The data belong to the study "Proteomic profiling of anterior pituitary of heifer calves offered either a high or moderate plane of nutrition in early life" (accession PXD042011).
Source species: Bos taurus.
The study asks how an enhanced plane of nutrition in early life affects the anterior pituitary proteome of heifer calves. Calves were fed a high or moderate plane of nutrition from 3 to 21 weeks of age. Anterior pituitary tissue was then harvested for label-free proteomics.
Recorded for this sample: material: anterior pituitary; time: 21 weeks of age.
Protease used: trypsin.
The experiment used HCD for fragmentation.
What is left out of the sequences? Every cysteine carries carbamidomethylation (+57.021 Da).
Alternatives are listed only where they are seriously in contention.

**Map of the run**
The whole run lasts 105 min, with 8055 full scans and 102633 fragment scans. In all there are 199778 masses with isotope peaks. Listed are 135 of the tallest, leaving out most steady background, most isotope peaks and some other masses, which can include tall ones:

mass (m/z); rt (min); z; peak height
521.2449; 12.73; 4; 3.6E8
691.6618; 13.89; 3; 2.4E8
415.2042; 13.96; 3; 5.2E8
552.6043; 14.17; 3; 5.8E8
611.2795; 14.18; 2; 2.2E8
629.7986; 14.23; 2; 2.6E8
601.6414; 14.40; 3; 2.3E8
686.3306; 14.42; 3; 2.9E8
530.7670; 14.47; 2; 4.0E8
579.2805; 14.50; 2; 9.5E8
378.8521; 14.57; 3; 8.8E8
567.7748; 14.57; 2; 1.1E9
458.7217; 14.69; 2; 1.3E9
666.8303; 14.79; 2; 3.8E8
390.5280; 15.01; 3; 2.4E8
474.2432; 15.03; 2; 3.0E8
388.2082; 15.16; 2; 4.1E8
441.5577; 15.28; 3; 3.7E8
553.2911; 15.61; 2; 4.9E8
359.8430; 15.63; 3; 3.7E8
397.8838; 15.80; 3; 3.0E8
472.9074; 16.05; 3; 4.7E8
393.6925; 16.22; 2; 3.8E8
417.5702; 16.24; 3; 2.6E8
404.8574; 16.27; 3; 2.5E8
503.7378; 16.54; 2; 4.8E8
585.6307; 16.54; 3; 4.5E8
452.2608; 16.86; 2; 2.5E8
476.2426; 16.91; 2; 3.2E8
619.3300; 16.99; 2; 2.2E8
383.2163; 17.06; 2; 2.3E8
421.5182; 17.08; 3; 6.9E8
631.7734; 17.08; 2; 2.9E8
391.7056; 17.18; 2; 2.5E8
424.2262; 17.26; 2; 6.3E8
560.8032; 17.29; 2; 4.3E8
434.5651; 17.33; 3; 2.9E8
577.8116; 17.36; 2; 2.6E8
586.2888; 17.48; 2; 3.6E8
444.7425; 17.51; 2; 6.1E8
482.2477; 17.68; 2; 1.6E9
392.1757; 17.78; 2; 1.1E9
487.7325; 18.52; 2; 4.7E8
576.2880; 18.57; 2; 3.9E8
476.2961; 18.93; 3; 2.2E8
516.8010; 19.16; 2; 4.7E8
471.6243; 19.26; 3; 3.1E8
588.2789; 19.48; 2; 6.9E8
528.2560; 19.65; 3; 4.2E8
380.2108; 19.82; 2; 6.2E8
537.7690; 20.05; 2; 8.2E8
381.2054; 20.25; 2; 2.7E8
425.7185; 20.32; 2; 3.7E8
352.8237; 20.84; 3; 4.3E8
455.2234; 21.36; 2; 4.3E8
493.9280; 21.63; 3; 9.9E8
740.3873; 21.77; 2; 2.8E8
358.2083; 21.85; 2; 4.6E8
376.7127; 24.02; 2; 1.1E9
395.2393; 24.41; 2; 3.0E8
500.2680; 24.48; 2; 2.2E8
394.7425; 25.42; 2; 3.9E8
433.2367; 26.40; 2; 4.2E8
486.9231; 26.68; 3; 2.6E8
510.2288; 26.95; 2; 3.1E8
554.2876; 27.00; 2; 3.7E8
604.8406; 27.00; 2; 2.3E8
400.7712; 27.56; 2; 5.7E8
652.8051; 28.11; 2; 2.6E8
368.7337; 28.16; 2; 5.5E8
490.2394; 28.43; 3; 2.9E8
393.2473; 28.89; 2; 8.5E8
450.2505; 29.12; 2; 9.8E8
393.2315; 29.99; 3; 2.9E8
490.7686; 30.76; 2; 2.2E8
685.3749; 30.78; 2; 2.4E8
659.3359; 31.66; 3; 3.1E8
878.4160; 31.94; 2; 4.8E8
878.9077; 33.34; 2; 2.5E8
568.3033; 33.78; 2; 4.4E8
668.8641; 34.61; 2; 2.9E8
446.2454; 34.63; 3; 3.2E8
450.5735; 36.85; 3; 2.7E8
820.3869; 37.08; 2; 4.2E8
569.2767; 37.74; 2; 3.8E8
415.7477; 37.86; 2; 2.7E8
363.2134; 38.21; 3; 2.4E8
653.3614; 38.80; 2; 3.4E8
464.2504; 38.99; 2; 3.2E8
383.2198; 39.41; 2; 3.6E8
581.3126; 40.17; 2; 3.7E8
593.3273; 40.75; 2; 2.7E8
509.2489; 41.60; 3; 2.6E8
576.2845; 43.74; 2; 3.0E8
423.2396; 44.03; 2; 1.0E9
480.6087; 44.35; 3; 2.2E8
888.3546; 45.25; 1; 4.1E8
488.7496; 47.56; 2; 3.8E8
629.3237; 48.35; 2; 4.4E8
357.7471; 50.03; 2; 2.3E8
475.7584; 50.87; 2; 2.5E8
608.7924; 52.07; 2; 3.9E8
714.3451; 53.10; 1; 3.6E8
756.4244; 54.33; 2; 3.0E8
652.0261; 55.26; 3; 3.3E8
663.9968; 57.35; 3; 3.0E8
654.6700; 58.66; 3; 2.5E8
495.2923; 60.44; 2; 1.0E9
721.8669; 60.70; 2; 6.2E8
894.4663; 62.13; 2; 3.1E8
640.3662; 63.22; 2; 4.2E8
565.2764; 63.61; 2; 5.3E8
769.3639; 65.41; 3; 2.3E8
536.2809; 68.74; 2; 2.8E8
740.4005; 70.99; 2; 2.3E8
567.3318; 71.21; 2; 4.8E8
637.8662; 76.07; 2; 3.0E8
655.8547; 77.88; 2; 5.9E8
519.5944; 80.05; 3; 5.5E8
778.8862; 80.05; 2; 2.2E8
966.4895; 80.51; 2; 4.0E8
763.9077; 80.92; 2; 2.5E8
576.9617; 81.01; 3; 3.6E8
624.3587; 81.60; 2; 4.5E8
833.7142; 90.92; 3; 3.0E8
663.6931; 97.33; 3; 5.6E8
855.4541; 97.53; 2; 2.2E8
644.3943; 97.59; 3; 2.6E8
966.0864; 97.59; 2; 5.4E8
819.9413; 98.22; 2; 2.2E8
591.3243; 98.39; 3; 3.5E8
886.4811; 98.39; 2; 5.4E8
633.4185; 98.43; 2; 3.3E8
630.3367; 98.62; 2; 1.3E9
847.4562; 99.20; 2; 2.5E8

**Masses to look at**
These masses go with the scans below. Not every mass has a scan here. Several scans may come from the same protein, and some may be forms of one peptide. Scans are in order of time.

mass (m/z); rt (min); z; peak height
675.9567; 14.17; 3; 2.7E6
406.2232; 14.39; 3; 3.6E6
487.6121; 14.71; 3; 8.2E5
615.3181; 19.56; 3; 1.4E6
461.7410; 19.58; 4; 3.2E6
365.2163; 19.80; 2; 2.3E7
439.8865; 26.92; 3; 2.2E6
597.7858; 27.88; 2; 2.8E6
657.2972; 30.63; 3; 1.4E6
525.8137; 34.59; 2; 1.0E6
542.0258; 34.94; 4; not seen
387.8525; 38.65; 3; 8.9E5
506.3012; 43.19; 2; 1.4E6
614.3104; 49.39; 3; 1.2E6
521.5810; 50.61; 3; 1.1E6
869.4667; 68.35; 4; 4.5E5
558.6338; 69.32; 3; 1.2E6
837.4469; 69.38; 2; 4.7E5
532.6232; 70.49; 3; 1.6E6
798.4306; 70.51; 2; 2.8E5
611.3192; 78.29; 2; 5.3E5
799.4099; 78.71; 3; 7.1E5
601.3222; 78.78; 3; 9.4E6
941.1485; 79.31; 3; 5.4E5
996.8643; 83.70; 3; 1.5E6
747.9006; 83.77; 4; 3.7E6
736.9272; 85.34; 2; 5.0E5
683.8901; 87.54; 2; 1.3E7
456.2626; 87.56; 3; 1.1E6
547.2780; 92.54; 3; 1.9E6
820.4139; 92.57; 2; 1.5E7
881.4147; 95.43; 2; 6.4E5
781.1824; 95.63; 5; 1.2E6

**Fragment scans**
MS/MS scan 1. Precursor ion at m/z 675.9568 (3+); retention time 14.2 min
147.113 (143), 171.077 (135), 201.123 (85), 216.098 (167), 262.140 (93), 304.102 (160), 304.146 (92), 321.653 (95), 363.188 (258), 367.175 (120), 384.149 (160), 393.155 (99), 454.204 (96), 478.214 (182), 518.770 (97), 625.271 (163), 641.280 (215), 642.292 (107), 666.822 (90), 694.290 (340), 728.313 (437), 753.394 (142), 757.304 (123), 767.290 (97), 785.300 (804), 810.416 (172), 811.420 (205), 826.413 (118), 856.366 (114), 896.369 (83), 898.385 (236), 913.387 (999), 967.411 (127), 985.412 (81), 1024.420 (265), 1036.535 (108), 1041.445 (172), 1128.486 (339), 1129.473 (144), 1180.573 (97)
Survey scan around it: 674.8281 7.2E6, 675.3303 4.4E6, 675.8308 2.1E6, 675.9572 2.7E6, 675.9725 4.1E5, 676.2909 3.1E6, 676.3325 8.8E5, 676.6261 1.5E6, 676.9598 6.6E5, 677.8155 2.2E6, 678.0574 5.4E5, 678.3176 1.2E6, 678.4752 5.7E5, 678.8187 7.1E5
Interpretation: ATGHSGGGCISQGQSYDTDK
Confidence in the match: confident
Competing matches: -
Source protein: protein-ribulosamine 3-kinase (FN3KRP, Q0P592)
Fragment annotation: 913.387: y8, 785.300: b9, 728.313: y6, 1128.486: y10, 1024.420: y9-NH3, 363.188: y3, 898.385: b10, 641.280: y5, 478.214: y4, 1041.445: y9, 216.098: int. SQ, 625.271: b8, 384.149: b9-H2O++, 147.113: y1, 967.411: b11-H2O, 757.304: a9, 367.175: b4, 856.366: y7, 393.155: b9++, 767.290: b9-H2O, 454.204: b5, 262.140: y2, 201.123: int. IS, 896.369: y8-NH3, 985.412: b11

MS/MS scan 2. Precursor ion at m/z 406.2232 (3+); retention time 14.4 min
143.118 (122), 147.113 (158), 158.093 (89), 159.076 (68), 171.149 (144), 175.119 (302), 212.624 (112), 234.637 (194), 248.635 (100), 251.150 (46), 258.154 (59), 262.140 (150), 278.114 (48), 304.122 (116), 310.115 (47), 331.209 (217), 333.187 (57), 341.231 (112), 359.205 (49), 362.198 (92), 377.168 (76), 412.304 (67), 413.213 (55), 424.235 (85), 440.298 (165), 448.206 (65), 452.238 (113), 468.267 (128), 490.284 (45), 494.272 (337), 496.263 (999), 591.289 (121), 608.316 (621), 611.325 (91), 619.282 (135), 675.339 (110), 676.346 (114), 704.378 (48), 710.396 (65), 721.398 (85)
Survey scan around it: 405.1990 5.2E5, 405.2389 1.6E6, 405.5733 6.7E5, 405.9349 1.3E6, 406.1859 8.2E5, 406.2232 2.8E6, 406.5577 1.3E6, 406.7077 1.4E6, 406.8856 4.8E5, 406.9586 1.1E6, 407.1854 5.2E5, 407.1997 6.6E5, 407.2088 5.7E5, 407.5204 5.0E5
Interpretation: TRTHINYGVR
Confidence in the match: confident
Competing matches: -
Source protein: Trifunctional enzyme subunit alpha, mitochondrial (HADHA, Q3SZ00)
Fragment annotation: 496.263: b4, 608.316: y5, 494.272: y4, 175.119: y1, 331.209: y3, 468.267: a4, 591.289: y5-NH3, 248.635: b4++, 362.198: b6++, 158.093: y1-NH3, 721.398: y6, 258.154: b2, 359.205: b3, 704.378: y6-NH3, 278.114: int. NY, 251.150: int. HI

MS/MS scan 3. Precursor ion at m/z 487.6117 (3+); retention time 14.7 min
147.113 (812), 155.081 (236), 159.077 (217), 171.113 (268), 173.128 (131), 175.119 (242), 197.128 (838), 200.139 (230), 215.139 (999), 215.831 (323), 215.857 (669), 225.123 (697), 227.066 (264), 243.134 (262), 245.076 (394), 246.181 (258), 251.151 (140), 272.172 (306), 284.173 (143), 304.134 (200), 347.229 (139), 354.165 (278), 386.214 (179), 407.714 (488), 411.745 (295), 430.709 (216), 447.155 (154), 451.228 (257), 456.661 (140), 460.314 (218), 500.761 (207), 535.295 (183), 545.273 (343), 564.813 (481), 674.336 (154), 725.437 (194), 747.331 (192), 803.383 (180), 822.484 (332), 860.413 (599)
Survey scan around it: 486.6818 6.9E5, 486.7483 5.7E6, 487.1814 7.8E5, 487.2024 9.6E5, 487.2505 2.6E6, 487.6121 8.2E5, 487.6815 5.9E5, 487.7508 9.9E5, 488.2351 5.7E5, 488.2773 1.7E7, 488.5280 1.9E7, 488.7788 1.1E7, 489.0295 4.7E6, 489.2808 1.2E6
Interpretation: unassigned

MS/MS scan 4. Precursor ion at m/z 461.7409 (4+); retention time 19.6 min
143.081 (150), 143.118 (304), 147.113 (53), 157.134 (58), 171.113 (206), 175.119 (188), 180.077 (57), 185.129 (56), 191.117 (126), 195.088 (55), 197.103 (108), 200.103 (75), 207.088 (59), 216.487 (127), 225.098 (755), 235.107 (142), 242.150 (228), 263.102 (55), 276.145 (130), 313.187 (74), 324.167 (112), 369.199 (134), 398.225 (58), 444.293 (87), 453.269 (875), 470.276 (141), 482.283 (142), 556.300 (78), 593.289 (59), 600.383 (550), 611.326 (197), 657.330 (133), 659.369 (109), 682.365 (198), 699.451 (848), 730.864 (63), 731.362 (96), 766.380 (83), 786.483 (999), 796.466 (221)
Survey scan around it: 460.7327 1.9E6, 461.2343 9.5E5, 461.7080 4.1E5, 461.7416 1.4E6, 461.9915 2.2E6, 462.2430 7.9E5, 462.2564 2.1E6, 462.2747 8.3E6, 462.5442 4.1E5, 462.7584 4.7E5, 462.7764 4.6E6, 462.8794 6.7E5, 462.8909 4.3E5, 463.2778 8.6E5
Interpretation: AAGLAFSDGDHRTEIRK
Confidence in the match: fairly confident
Competing matches: -
Source protein: Complement C4 (C4, P01030)
Fragment annotation: 143.081: b2, 470.276: y7++, 657.330: y11++, 731.362: y12++ 13C, 766.380: y13++, 556.300: y9++, 200.103: b3, 313.187: b4, 730.864: y12++, 147.113: y1

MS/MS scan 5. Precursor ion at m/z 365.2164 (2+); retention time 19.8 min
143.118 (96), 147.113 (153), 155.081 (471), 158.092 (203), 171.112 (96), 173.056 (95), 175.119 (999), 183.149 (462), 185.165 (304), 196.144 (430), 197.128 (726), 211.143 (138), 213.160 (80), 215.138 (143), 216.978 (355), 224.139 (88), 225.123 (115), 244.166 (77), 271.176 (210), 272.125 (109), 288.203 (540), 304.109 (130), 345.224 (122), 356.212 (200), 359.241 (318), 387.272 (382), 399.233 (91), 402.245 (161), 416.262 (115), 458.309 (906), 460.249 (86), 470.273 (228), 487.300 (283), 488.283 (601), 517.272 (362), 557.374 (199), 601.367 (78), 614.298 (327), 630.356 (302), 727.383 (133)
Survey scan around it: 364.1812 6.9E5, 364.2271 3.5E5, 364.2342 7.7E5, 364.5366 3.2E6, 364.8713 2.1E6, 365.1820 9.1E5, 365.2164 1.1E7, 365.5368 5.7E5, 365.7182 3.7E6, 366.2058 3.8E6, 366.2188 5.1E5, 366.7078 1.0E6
Interpretation: GDVAVIR
Confidence in the match: leaning
Competing matches: -
Source protein: Trifunctional enzyme subunit alpha, mitochondrial (HADHA, Q3SZ00), if the peptide is right
Fragment annotation: 175.119: y1, 458.309: y4, 288.203: y2, 387.272: y3, 271.176: y2-NH3, 158.092: y1-NH3, 356.212: precursor-H2O++, 557.374: y5, 272.125: b3, 173.056: b2

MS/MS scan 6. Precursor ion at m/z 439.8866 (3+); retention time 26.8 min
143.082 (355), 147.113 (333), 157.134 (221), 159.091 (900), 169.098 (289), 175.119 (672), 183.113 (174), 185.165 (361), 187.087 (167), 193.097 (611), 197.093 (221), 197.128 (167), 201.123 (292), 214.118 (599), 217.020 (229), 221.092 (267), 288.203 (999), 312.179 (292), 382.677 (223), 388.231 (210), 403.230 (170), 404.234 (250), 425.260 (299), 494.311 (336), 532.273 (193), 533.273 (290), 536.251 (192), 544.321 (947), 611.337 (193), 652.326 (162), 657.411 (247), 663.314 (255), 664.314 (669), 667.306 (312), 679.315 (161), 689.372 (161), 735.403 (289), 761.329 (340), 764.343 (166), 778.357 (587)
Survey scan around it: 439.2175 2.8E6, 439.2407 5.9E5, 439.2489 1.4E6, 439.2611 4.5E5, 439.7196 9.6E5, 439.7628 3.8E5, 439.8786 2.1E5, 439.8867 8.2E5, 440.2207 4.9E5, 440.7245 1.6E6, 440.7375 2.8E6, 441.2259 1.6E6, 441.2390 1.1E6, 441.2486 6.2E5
Interpretation: RDGSYGAWLHR
Confidence in the match: fairly confident
Competing matches: -
Source protein: Complement C4 (C4, P01030)
Fragment annotation: 159.091: immonium W, 175.119: y1, 425.260: y3, 312.179: y2, 611.337: y4

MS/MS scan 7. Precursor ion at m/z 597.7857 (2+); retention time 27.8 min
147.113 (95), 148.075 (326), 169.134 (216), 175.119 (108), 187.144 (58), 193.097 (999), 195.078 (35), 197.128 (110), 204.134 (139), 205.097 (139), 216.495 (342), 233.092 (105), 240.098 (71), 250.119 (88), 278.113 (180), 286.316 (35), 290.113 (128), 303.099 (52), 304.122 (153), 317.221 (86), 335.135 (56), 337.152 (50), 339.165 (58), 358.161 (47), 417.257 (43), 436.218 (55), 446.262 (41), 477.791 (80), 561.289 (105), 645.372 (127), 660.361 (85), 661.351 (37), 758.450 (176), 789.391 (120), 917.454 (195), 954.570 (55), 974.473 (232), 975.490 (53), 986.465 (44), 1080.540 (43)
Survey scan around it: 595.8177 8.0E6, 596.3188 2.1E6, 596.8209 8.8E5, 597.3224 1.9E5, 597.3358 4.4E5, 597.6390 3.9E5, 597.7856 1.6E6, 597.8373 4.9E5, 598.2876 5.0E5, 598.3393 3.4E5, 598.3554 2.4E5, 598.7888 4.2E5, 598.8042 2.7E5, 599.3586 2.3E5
Interpretation: NYQVEEDIGK
Confidence in the match: confident
Competing matches: -
Source protein: NEDD8-activating enzyme E1 regulatory subunit (NAE1, E1B8X4)
Fragment annotation: 917.454: y8, 278.113: b2, 204.134: y2, 789.391: y7, 561.289: y5, 147.113: y1, 250.119: a2, 317.221: y3, 337.152: y6-NH3++, 358.161: int. VEE, 1080.540: y9

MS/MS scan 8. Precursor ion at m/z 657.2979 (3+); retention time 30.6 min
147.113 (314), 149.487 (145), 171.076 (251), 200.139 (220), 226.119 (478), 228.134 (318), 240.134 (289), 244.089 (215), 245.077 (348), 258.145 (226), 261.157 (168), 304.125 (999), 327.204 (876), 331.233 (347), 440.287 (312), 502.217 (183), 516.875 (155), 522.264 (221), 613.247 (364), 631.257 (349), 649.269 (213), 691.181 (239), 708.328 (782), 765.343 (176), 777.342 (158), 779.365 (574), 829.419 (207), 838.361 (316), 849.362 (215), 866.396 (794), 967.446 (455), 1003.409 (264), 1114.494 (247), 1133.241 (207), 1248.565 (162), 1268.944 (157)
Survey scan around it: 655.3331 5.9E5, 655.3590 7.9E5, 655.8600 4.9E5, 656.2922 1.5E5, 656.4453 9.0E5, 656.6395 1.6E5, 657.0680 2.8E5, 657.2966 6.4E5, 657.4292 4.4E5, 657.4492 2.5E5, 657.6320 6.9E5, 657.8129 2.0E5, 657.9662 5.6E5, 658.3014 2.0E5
Interpretation: KEEDEPQFTSAGENFNK
Confidence in the match: fairly confident
Competing matches: -
Source protein: Cytosol aminopeptidase (LAP3, P00727)
Fragment annotation: 866.396: y8, 708.328: y6, 779.365: y7, 226.119: int. PQ, 967.446: y9, 613.247: b5-H2O, 631.257: b5, 245.077: int. ED, 838.361: b7-H2O, 147.113: y1, 240.134: b2-H2O, 258.145: b2, 522.264: y4, 849.362: y8-NH3, 502.217: b4, 261.157: y2

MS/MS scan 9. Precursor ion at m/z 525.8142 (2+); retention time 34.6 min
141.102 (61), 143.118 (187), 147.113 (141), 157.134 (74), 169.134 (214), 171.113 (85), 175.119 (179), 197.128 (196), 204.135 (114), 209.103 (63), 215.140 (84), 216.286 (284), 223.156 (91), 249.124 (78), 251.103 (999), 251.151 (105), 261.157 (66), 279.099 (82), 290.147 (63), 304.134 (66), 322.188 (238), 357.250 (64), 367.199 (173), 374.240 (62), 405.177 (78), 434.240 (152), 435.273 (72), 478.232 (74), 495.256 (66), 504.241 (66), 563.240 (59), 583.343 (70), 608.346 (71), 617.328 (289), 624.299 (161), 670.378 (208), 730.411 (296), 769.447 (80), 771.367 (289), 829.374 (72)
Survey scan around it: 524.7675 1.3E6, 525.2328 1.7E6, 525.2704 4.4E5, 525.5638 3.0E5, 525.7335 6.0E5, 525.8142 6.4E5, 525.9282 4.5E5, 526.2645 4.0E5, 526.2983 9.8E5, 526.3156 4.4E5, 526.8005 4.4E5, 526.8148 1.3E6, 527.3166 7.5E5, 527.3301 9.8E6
Interpretation: LAPVSPEPIK
Confidence in the match: fairly confident
Competing matches: -
Source protein: Chromosome alignment-maintaining phosphoprotein 1 (CHAMP1, A0AAA9T9D3)
Fragment annotation: 670.378: y6, 147.113: y1, 769.447: y7, 157.134: a2, 583.343: y5, 357.250: y3

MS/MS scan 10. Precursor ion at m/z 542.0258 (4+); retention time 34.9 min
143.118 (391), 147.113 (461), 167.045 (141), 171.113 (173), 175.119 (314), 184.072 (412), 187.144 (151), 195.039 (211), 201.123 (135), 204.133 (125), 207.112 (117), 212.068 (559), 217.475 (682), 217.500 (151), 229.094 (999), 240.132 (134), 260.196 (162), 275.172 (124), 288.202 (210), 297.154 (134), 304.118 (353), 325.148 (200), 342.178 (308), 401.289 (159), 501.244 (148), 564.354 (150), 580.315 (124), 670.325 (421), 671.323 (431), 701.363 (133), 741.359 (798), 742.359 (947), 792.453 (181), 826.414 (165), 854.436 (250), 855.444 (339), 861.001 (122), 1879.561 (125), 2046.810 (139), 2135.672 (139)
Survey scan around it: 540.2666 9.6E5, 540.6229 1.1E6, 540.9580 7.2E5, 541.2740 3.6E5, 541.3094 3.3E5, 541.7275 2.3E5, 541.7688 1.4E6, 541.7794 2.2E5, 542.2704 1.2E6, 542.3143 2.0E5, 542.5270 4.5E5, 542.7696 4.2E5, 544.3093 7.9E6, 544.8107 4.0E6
Interpretation: unknown

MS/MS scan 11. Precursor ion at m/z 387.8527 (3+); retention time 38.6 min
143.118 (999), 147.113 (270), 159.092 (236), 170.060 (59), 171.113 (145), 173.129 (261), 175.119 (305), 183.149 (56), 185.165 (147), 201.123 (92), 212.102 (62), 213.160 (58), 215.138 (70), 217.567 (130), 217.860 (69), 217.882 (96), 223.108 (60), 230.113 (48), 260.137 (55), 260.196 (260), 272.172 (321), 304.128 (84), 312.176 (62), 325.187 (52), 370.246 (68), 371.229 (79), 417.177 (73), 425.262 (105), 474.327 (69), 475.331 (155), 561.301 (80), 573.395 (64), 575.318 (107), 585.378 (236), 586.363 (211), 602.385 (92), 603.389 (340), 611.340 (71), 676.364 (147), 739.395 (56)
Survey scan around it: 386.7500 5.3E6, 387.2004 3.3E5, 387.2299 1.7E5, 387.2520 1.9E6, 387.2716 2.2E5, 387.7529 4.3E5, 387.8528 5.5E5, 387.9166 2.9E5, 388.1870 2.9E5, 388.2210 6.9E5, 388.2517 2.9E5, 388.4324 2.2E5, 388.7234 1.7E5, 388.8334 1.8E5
Compared with scan 6, this peptide measures about 156.10 Da lighter. Shared peaks include that scan's y1, y2, y3 and y4.
Interpretation: DGSYGAWLHR
Confidence in the match: fairly confident
Competing matches: -
Source protein: Complement C4 (C4, P01030)
Fragment annotation: 175.119: y1, 159.092: immonium W, 425.262: y3, 611.340: y4, 312.176: y2, 739.395: y6

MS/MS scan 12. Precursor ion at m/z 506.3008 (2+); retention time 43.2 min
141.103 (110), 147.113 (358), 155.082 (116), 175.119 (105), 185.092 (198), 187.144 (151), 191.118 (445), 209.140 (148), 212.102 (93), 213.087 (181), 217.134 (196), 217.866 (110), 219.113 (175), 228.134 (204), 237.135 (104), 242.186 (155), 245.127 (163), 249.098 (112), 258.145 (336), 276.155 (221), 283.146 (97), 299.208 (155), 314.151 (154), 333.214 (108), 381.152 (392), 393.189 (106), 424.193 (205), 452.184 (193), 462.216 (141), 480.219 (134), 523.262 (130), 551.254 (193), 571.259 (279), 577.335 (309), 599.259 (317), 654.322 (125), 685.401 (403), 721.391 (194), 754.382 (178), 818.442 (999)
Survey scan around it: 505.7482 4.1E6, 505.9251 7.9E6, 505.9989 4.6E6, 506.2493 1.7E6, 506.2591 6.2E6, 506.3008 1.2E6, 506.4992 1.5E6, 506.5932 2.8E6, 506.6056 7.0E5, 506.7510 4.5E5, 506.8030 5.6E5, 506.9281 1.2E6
Interpretation: GLGVPIAAASR
Confidence in the match: fairly confident
Competing matches: -
Source protein: Magnesium-dependent phosphatase 1 (MDP1, F1MXF2)
Fragment annotation: 685.401: y7, 228.134: b3, 245.127: y2-NH3, 175.119: y1

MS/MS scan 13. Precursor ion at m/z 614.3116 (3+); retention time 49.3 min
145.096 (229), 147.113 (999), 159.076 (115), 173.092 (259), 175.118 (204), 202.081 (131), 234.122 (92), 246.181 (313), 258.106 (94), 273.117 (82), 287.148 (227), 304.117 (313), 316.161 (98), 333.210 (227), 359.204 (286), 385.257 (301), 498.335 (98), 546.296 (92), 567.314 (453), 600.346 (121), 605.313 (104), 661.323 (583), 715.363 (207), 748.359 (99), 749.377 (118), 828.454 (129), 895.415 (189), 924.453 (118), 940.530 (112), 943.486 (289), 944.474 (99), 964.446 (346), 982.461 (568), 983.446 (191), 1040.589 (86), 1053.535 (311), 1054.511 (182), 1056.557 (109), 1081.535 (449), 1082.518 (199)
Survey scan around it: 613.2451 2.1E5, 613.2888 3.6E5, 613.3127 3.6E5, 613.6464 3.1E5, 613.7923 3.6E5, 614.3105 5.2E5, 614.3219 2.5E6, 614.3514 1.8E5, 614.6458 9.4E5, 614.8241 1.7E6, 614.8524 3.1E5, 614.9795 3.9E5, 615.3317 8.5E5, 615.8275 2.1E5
Interpretation: ASGGAAEQEELHYIPIR
Confidence in the match: fairly confident
Competing matches: -
Source protein: Serine/threonine-protein kinase Nek9 (NEK9, F1MM88)
Fragment annotation: 385.257: y3, 175.118: y1, 749.377: y12++, 159.076: b2, 498.335: y4, 1040.589: y8, 273.117: b4

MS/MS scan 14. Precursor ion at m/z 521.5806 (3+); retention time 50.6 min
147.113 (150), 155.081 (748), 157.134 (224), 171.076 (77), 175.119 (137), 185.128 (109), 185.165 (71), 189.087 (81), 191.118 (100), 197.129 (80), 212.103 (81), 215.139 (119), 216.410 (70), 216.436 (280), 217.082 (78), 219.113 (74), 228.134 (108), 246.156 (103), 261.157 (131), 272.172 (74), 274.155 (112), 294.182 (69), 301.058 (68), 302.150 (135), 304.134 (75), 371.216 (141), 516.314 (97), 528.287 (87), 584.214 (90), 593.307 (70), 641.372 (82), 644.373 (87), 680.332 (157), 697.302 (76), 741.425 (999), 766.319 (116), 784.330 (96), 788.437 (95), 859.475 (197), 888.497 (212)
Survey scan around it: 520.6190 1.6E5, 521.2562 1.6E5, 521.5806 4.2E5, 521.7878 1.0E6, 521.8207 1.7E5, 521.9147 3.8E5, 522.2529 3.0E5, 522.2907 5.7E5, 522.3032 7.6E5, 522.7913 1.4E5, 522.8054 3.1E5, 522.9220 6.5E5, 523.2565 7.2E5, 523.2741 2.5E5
Interpretation: DMEHALSVSAFNNK
Confidence in the match: fairly confident
Competing matches: -
Source protein: Torsin-1A (TOR1A, A0A3Q1MQM0)
Fragment annotation: 680.332: y6, 147.113: y1, 261.157: y2, 766.319: b7-H2O, 784.330: b7, 584.214: b5, 697.302: b6, 593.307: y5
Probable second peptide in the scan: AIAFLQQPR (2+), giving 175.119: y1, 185.128: b2, 272.172: y2, 528.287: y4, 641.372: y5, 644.373: b6, 859.475: y7

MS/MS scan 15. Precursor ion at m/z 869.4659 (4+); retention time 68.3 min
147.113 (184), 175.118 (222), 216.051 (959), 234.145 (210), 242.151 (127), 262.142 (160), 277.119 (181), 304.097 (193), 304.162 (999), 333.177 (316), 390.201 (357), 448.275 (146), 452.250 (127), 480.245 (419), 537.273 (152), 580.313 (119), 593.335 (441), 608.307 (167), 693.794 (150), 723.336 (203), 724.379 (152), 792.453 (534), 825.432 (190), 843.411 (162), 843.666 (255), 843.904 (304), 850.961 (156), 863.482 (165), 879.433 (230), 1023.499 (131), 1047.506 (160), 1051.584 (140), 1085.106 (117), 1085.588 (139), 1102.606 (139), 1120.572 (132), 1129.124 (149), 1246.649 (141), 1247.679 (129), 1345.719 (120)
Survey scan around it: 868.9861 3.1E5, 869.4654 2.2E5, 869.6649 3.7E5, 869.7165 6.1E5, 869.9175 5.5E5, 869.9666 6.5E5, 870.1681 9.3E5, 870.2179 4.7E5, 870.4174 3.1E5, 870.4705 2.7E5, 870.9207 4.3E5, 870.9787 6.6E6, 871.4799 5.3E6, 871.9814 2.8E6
Interpretation: AHSSPASLQLGAVSPGTLTPTGVVSGPAAAPAAQHLR
Confidence in the match: fairly confident
Competing matches: -
Source protein: Transcriptional coactivator YAP1 (YAP1, F1MK73)
Fragment annotation: 792.453: y7, 879.433: b9, 175.118: y1, 863.482: y8, 1246.649: y13, 1102.606: y11, 1085.588: y11-NH3, 1120.572: b12, 242.151: int. LGA, 1345.719: y14, 580.313: y12++, 1085.106: y23++

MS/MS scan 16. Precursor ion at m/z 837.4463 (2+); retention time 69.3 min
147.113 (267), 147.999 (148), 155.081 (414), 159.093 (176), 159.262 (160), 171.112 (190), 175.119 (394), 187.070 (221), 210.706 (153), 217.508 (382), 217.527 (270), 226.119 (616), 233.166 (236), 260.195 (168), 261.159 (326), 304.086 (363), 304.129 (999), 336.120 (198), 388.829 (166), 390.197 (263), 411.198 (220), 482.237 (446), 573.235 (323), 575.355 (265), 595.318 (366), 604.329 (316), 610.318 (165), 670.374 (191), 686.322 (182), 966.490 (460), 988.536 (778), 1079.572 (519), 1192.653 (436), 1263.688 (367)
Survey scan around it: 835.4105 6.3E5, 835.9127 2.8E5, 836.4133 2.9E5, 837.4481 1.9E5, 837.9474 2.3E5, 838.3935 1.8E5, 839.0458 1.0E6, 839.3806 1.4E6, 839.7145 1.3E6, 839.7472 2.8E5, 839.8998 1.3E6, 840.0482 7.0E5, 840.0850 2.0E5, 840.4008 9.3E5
Interpretation: TATHALITGLEEYVR
Confidence in the match: fairly confident
Competing matches: -
Source protein: Large proline-rich protein BAG6 (BAG6, A0AAA9S5L9)
Fragment annotation: 1079.572: y9, 966.490: y8, 482.237: b5, 1192.653: y10, 155.081: b2-H2O, 175.119: y1, 1263.688: y11, 595.318: b6, 411.198: b4, 610.318: b12-H2O++

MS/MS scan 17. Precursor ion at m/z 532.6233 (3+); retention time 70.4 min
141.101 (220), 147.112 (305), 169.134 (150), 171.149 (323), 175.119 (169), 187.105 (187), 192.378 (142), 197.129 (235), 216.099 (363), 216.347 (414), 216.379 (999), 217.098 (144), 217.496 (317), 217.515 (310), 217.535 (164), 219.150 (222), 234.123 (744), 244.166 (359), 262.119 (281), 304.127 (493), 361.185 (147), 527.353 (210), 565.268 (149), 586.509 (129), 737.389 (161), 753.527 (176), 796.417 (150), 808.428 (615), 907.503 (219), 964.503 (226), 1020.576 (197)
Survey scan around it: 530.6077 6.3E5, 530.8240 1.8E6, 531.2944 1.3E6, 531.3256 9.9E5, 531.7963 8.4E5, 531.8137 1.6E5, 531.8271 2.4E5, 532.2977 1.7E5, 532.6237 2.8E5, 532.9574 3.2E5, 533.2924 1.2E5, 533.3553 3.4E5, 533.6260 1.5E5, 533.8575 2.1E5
Interpretation: NFVSQIVAENLHPK
Confidence in the match: confident
Competing matches: -
Source protein: a variant or close relative of Torsin-1A (TOR1A, A0A3Q1MQM0)
Fragment annotation: 234.123: a2, 808.428: y7, 244.166: y2, 147.112: y1, 262.119: b2, 907.503: y8, 1020.576: y9, 737.389: y6, 361.185: b3

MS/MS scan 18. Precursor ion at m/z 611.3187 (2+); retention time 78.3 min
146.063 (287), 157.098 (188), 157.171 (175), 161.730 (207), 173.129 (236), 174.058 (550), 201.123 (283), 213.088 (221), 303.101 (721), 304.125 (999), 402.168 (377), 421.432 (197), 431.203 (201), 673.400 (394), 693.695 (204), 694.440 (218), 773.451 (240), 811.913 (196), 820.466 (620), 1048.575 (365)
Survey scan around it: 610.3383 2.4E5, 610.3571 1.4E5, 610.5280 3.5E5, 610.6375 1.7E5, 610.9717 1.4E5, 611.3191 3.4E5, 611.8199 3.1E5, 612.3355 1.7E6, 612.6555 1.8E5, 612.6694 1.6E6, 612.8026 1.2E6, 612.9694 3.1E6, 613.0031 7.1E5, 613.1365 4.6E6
Interpretation: [Acetyl]-MEVFQELRK
Confidence in the match: confident
Competing matches: -
Source protein: Chromosome alignment-maintaining phosphoprotein 1 (CHAMP1, A0AAA9T9D3)
Fragment annotation: 303.101: b2, 820.466: y6, 174.058: b1, 673.400: y5, 402.168: b3, 1048.575: y8, 146.063: a1

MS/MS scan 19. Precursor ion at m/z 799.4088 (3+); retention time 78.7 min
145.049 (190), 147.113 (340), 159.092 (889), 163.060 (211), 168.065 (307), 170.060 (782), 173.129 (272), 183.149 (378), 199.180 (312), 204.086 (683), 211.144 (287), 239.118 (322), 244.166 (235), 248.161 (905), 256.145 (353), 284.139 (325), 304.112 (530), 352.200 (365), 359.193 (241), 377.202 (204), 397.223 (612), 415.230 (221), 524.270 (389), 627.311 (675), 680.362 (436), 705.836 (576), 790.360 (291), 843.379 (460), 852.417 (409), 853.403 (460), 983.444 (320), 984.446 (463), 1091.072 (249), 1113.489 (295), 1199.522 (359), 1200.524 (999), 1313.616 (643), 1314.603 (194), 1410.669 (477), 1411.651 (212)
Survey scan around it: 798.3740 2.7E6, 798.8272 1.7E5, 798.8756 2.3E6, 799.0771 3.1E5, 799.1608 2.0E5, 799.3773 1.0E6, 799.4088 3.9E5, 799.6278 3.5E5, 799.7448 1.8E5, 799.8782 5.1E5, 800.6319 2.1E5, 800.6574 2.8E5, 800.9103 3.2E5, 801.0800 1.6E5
Interpretation: LISPEQLPAQFGGTLTDPDGNPK picked at isotope +1
Confidence in the match: tentative
Competing matches: -
Source protein: SEC14 like lipid binding 3 (SEC14L3, E1B8H8), if the peptide is right
Fragment annotation: 627.311: y6, 397.223: y4-H2O, 843.379: y8, 147.113: y1, 199.180: a2, 244.166: y2, 415.230: y4

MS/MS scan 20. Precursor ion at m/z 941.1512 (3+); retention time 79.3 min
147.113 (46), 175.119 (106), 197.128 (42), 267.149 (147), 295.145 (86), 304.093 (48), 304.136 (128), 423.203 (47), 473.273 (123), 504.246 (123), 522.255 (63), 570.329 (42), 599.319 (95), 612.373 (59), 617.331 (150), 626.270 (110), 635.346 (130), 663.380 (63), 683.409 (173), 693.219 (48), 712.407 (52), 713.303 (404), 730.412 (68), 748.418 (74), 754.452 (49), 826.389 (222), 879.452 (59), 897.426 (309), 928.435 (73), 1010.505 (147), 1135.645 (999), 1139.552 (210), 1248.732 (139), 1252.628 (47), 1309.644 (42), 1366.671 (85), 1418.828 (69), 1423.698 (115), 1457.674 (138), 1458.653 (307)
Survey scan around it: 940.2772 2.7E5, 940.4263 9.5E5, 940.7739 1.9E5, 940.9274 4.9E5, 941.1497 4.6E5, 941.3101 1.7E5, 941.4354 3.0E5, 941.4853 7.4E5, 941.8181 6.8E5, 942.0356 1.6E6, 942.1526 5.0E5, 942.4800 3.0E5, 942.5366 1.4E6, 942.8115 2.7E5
Interpretation: STKPVVAAINGSCLGGGLELAISCQYR
Confidence in the match: confident
Competing matches: -
Source protein: Trifunctional enzyme subunit alpha, mitochondrial (HADHA, Q3SZ00)
Fragment annotation: 713.303: y5, 897.426: y7, 826.389: y6, 1139.552: y9, 683.409: b7, 1010.505: y8, 1423.698: y13, 626.270: y4, 175.119: y1, 1366.671: y12, 612.373: b6, 754.452: b8, 1252.628: y10, 1309.644: y11
Probable second peptide in the scan: ISTYGLLPGGIQPLPQTK (2+), giving 147.113: y1, 473.273: y4, 522.255: b5, 748.418: b7, 1135.645: y11, 1248.732: y12, 1418.828: y14

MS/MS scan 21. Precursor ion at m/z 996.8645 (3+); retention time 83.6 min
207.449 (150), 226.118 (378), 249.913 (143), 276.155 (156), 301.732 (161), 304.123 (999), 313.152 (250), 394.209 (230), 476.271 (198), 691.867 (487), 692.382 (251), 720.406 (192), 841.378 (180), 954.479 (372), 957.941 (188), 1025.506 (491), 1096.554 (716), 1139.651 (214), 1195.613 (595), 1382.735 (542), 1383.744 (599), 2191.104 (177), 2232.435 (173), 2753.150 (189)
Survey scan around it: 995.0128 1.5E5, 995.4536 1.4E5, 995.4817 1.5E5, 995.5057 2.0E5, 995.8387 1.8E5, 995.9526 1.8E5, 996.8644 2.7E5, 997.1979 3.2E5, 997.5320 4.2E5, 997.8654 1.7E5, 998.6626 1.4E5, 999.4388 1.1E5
Interpretation: ILQHVLQHAVAGDPQSVVAAIDSYSLEK
Confidence in the match: fairly confident
Competing matches: -
Source protein: Catechol O-methyltransferase (COMT, A7MBI7)
Fragment annotation: 1096.554: y10, 1383.744: b13 13C, 1195.613: y11, 1382.735: b13, 1025.506: y9, 691.867: b13++, 226.118: int. PQ, 954.479: y8, 313.152: int. PQS, 1139.651: b10, 476.271: y4, 841.378: y7, 276.155: y2

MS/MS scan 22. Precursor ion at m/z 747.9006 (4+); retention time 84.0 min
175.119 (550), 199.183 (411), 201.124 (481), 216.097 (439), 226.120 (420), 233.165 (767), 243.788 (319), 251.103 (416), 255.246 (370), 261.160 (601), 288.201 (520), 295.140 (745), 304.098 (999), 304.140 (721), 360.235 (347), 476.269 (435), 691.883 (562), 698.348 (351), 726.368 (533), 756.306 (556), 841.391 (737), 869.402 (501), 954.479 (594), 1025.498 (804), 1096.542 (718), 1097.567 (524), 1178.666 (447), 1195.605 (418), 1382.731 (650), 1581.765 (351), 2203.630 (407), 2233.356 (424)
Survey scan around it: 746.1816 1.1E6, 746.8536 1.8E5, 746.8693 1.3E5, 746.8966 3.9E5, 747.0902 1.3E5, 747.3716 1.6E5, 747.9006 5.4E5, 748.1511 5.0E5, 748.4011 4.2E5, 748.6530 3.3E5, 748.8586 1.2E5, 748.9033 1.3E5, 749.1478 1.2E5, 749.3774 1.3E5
Same neutral mass as scan 21, at another charge and at about the same time. Recurring here: scan 21's b13, b13++, y4, y7, y8, y9, y10 and y11.
Interpretation: ILQHVLQHAVAGDPQSVVAAIDSYSLEK
Confidence in the match: fairly confident
Competing matches: -
Source protein: Catechol O-methyltransferase (COMT, A7MBI7)
Fragment annotation: 1025.498: y9, 841.391: y7, 1096.542: y10, 1382.731: b13, 954.479: y8, 691.883: b13++, 726.368: y6, 476.269: y4, 1195.605: y11, 199.183: a2

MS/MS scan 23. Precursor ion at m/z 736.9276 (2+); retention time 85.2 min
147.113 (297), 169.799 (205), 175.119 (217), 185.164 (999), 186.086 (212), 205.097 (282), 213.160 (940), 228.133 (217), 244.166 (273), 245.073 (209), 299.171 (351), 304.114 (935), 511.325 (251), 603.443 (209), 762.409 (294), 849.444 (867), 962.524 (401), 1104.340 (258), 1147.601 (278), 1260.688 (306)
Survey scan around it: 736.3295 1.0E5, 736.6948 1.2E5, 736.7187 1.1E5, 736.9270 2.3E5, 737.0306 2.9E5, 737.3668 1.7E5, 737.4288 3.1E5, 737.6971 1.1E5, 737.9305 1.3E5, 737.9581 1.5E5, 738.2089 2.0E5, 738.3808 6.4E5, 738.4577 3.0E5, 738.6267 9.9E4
Interpretation: VILNALSGFISNPK
Confidence in the match: confident
Competing matches: -
Source protein: Torsin-1A (TOR1A, A0A3Q1MQM0)
Fragment annotation: 185.164: a2, 213.160: b2, 849.444: y8, 962.524: y9, 299.171: int. LNA, 1260.688: y12, 147.113: y1, 762.409: y7, 205.097: int. GF, 1147.601: y11, 244.166: y2, 511.325: b5, 228.133: int. LN, 186.086: int. NA

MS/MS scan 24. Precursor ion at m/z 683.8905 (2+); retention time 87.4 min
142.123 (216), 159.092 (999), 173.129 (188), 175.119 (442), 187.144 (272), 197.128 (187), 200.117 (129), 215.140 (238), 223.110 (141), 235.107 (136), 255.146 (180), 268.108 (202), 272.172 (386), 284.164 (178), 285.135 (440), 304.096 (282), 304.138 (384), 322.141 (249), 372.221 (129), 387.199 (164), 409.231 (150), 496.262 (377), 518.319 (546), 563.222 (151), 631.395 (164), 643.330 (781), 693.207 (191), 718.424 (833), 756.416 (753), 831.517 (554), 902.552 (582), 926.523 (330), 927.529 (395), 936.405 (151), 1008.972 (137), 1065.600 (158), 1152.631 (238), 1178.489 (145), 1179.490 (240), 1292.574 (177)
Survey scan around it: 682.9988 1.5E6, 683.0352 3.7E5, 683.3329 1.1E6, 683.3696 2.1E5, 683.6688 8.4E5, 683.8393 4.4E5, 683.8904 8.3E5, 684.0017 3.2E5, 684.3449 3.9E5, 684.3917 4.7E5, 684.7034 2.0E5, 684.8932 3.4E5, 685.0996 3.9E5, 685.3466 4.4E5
Interpretation: LTSYALSIPFVR
Confidence in the match: confident
Competing matches: -
Source protein: Trifunctional enzyme subunit alpha, mitochondrial (HADHA, Q3SZ00)
Fragment annotation: 718.424: y6, 902.552: y8, 831.517: y7, 518.319: y4, 175.119: y1, 187.144: a2, 322.141: int. SYA, 215.140: b2, 1152.631: y10, 197.128: b2-H2O, 284.164: b3-H2O, 631.395: y5, 1065.600: y9
Probable second peptide in the scan: FHDYLGDSWGILFSHPR (3+), giving 272.172: y2, 285.135: b2, 409.231: y3, 496.262: y4, 563.222: b4, 643.330: y5, 756.416: y6, 926.523: y8, 1178.489: b10

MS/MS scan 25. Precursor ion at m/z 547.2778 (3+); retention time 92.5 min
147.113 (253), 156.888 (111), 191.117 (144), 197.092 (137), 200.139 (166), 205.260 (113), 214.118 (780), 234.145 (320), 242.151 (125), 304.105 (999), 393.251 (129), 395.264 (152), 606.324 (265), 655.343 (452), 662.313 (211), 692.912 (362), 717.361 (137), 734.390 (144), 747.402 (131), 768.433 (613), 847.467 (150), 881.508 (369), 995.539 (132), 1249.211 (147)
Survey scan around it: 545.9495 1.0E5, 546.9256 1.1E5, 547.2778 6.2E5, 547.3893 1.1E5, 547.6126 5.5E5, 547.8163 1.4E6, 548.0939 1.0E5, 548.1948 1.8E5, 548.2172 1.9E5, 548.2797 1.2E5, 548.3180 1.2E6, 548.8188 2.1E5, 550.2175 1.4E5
Interpretation: FAGGSLEMLQQMISK
Confidence in the match: fairly confident
Competing matches: -
Source protein: Trifunctional enzyme subunit alpha, mitochondrial (HADHA, Q3SZ00)
Fragment annotation: 234.145: y2, 606.324: y5, 147.113: y1, 662.313: b7, 847.467: y7, 734.390: y6, 191.117: a2, 717.361: y6-NH3

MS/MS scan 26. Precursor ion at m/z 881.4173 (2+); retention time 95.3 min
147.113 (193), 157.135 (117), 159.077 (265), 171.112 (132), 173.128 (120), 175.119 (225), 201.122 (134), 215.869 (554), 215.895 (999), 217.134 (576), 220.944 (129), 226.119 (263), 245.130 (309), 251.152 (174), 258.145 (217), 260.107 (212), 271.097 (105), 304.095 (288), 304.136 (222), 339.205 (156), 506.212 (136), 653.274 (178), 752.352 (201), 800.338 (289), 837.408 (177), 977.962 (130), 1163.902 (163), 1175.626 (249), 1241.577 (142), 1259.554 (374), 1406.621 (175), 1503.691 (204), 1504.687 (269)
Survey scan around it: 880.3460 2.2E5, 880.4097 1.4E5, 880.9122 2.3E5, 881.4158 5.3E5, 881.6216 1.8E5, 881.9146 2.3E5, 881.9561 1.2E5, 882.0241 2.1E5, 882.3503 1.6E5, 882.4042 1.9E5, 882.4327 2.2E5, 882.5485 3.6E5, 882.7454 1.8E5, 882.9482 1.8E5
Interpretation: TGVPFSQMIFFDDEK picked at isotope +1
Confidence in the match: confident
Competing matches: -
Source protein: Magnesium-dependent phosphatase 1 (MDP1, F1MXF2)
Fragment annotation: 1259.554: y10, 800.338: y6, 1504.687: y12 13C, 159.077: b2, 258.145: b3, 1503.691: y12, 752.352: y12++, 147.113: y1, 653.274: y5, 1406.621: y11, 506.212: y4

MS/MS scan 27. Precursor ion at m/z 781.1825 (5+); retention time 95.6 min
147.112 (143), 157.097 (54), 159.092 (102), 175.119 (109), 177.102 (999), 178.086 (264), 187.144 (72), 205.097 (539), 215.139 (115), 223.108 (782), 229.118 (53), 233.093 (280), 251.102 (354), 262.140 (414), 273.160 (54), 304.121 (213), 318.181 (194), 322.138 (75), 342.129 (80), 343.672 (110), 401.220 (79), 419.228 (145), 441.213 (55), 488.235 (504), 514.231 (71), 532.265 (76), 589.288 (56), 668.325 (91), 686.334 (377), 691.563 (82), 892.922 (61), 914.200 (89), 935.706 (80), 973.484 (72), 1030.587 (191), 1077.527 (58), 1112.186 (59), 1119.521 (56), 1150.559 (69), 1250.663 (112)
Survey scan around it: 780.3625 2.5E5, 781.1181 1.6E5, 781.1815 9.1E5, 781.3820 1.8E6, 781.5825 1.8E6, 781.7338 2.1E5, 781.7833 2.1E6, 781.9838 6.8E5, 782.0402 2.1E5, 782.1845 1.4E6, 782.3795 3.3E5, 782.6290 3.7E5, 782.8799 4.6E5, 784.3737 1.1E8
Interpretation: no confident match

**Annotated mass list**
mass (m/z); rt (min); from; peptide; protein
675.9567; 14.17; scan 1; ATGHSGGGCISQGQSYDTDK; FN3KRP
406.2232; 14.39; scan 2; TRTHINYGVR; HADHA
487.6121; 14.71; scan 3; no label; -
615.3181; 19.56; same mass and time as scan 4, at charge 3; AAGLAFSDGDHRTEIRK; C4
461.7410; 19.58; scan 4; AAGLAFSDGDHRTEIRK; C4
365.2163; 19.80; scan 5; GDVAVIR (uncertain); HADHA, if the peptide is right
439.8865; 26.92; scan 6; RDGSYGAWLHR; C4
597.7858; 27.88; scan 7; NYQVEEDIGK; NAE1
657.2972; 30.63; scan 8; KEEDEPQFTSAGENFNK; LAP3
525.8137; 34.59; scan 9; LAPVSPEPIK; CHAMP1
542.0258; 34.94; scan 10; no label; -
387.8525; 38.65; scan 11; DGSYGAWLHR; C4
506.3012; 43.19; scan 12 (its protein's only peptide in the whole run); GLGVPIAAASR; MDP1 (rests on one peptide)
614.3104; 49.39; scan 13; ASGGAAEQEELHYIPIR; NEK9
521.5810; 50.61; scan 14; DMEHALSVSAFNNK; TOR1A
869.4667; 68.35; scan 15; AHSSPASLQLGAVSPGTLTPTGVVSGPAAAPAAQHLR; YAP1
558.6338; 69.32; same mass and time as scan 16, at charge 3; TATHALITGLEEYVR; BAG6
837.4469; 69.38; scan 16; TATHALITGLEEYVR; BAG6
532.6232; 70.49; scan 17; NFVSQIVAENLHPK; a variant or close relative of TOR1A
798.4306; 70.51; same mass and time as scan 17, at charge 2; NFVSQIVAENLHPK; a variant or close relative of TOR1A
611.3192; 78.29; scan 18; [Acetyl]-MEVFQELRK; CHAMP1
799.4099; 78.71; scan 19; LISPEQLPAQFGGTLTDPDGNPK picked at isotope +1 (uncertain); SEC14L3, if the peptide is right
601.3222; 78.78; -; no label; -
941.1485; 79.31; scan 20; STKPVVAAINGSCLGGGLELAISCQYR; HADHA
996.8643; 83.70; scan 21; ILQHVLQHAVAGDPQSVVAAIDSYSLEK; COMT
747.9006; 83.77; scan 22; ILQHVLQHAVAGDPQSVVAAIDSYSLEK; COMT
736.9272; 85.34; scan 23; VILNALSGFISNPK; TOR1A
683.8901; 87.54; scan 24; LTSYALSIPFVR; HADHA
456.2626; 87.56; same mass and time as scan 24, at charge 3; LTSYALSIPFVR; HADHA
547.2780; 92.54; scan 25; FAGGSLEMLQQMISK; HADHA
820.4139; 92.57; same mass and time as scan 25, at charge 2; FAGGSLEMLQQMISK; HADHA
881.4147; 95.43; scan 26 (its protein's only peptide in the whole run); TGVPFSQMIFFDDEK picked at isotope +1; MDP1 (rests on one peptide)
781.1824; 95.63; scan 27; no label; -

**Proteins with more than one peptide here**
- Scans 2, 20, 24 and 25: 4 peptides of Trifunctional enzyme subunit alpha, mitochondrial (HADHA, Q3SZ00). These scans cover residues 37-46, 133-159, 268-279 and 611-625 of its 763 residues. Scan 5 may belong here too.
- Scans 4, 6 and 11: 3 peptides of Complement C4 (C4, P01030). These scans cover residues 647-663 and 1060-1070 of its 1741 residues.
- Scans 9 and 18: 2 peptides of Chromosome alignment-maintaining phosphoprotein 1 (CHAMP1, A0AAA9T9D3). These scans cover residues 97-105 and 309-318 of its 900 residues.
- Scans 12 and 26: 2 peptides of Magnesium-dependent phosphatase 1 (MDP1, F1MXF2). These scans cover residues 60-70 and 111-125 of its 189 residues.
- Scans 14, 17 and 23: 3 peptides of Torsin-1A (TOR1A, A0A3Q1MQM0) or of its close relatives.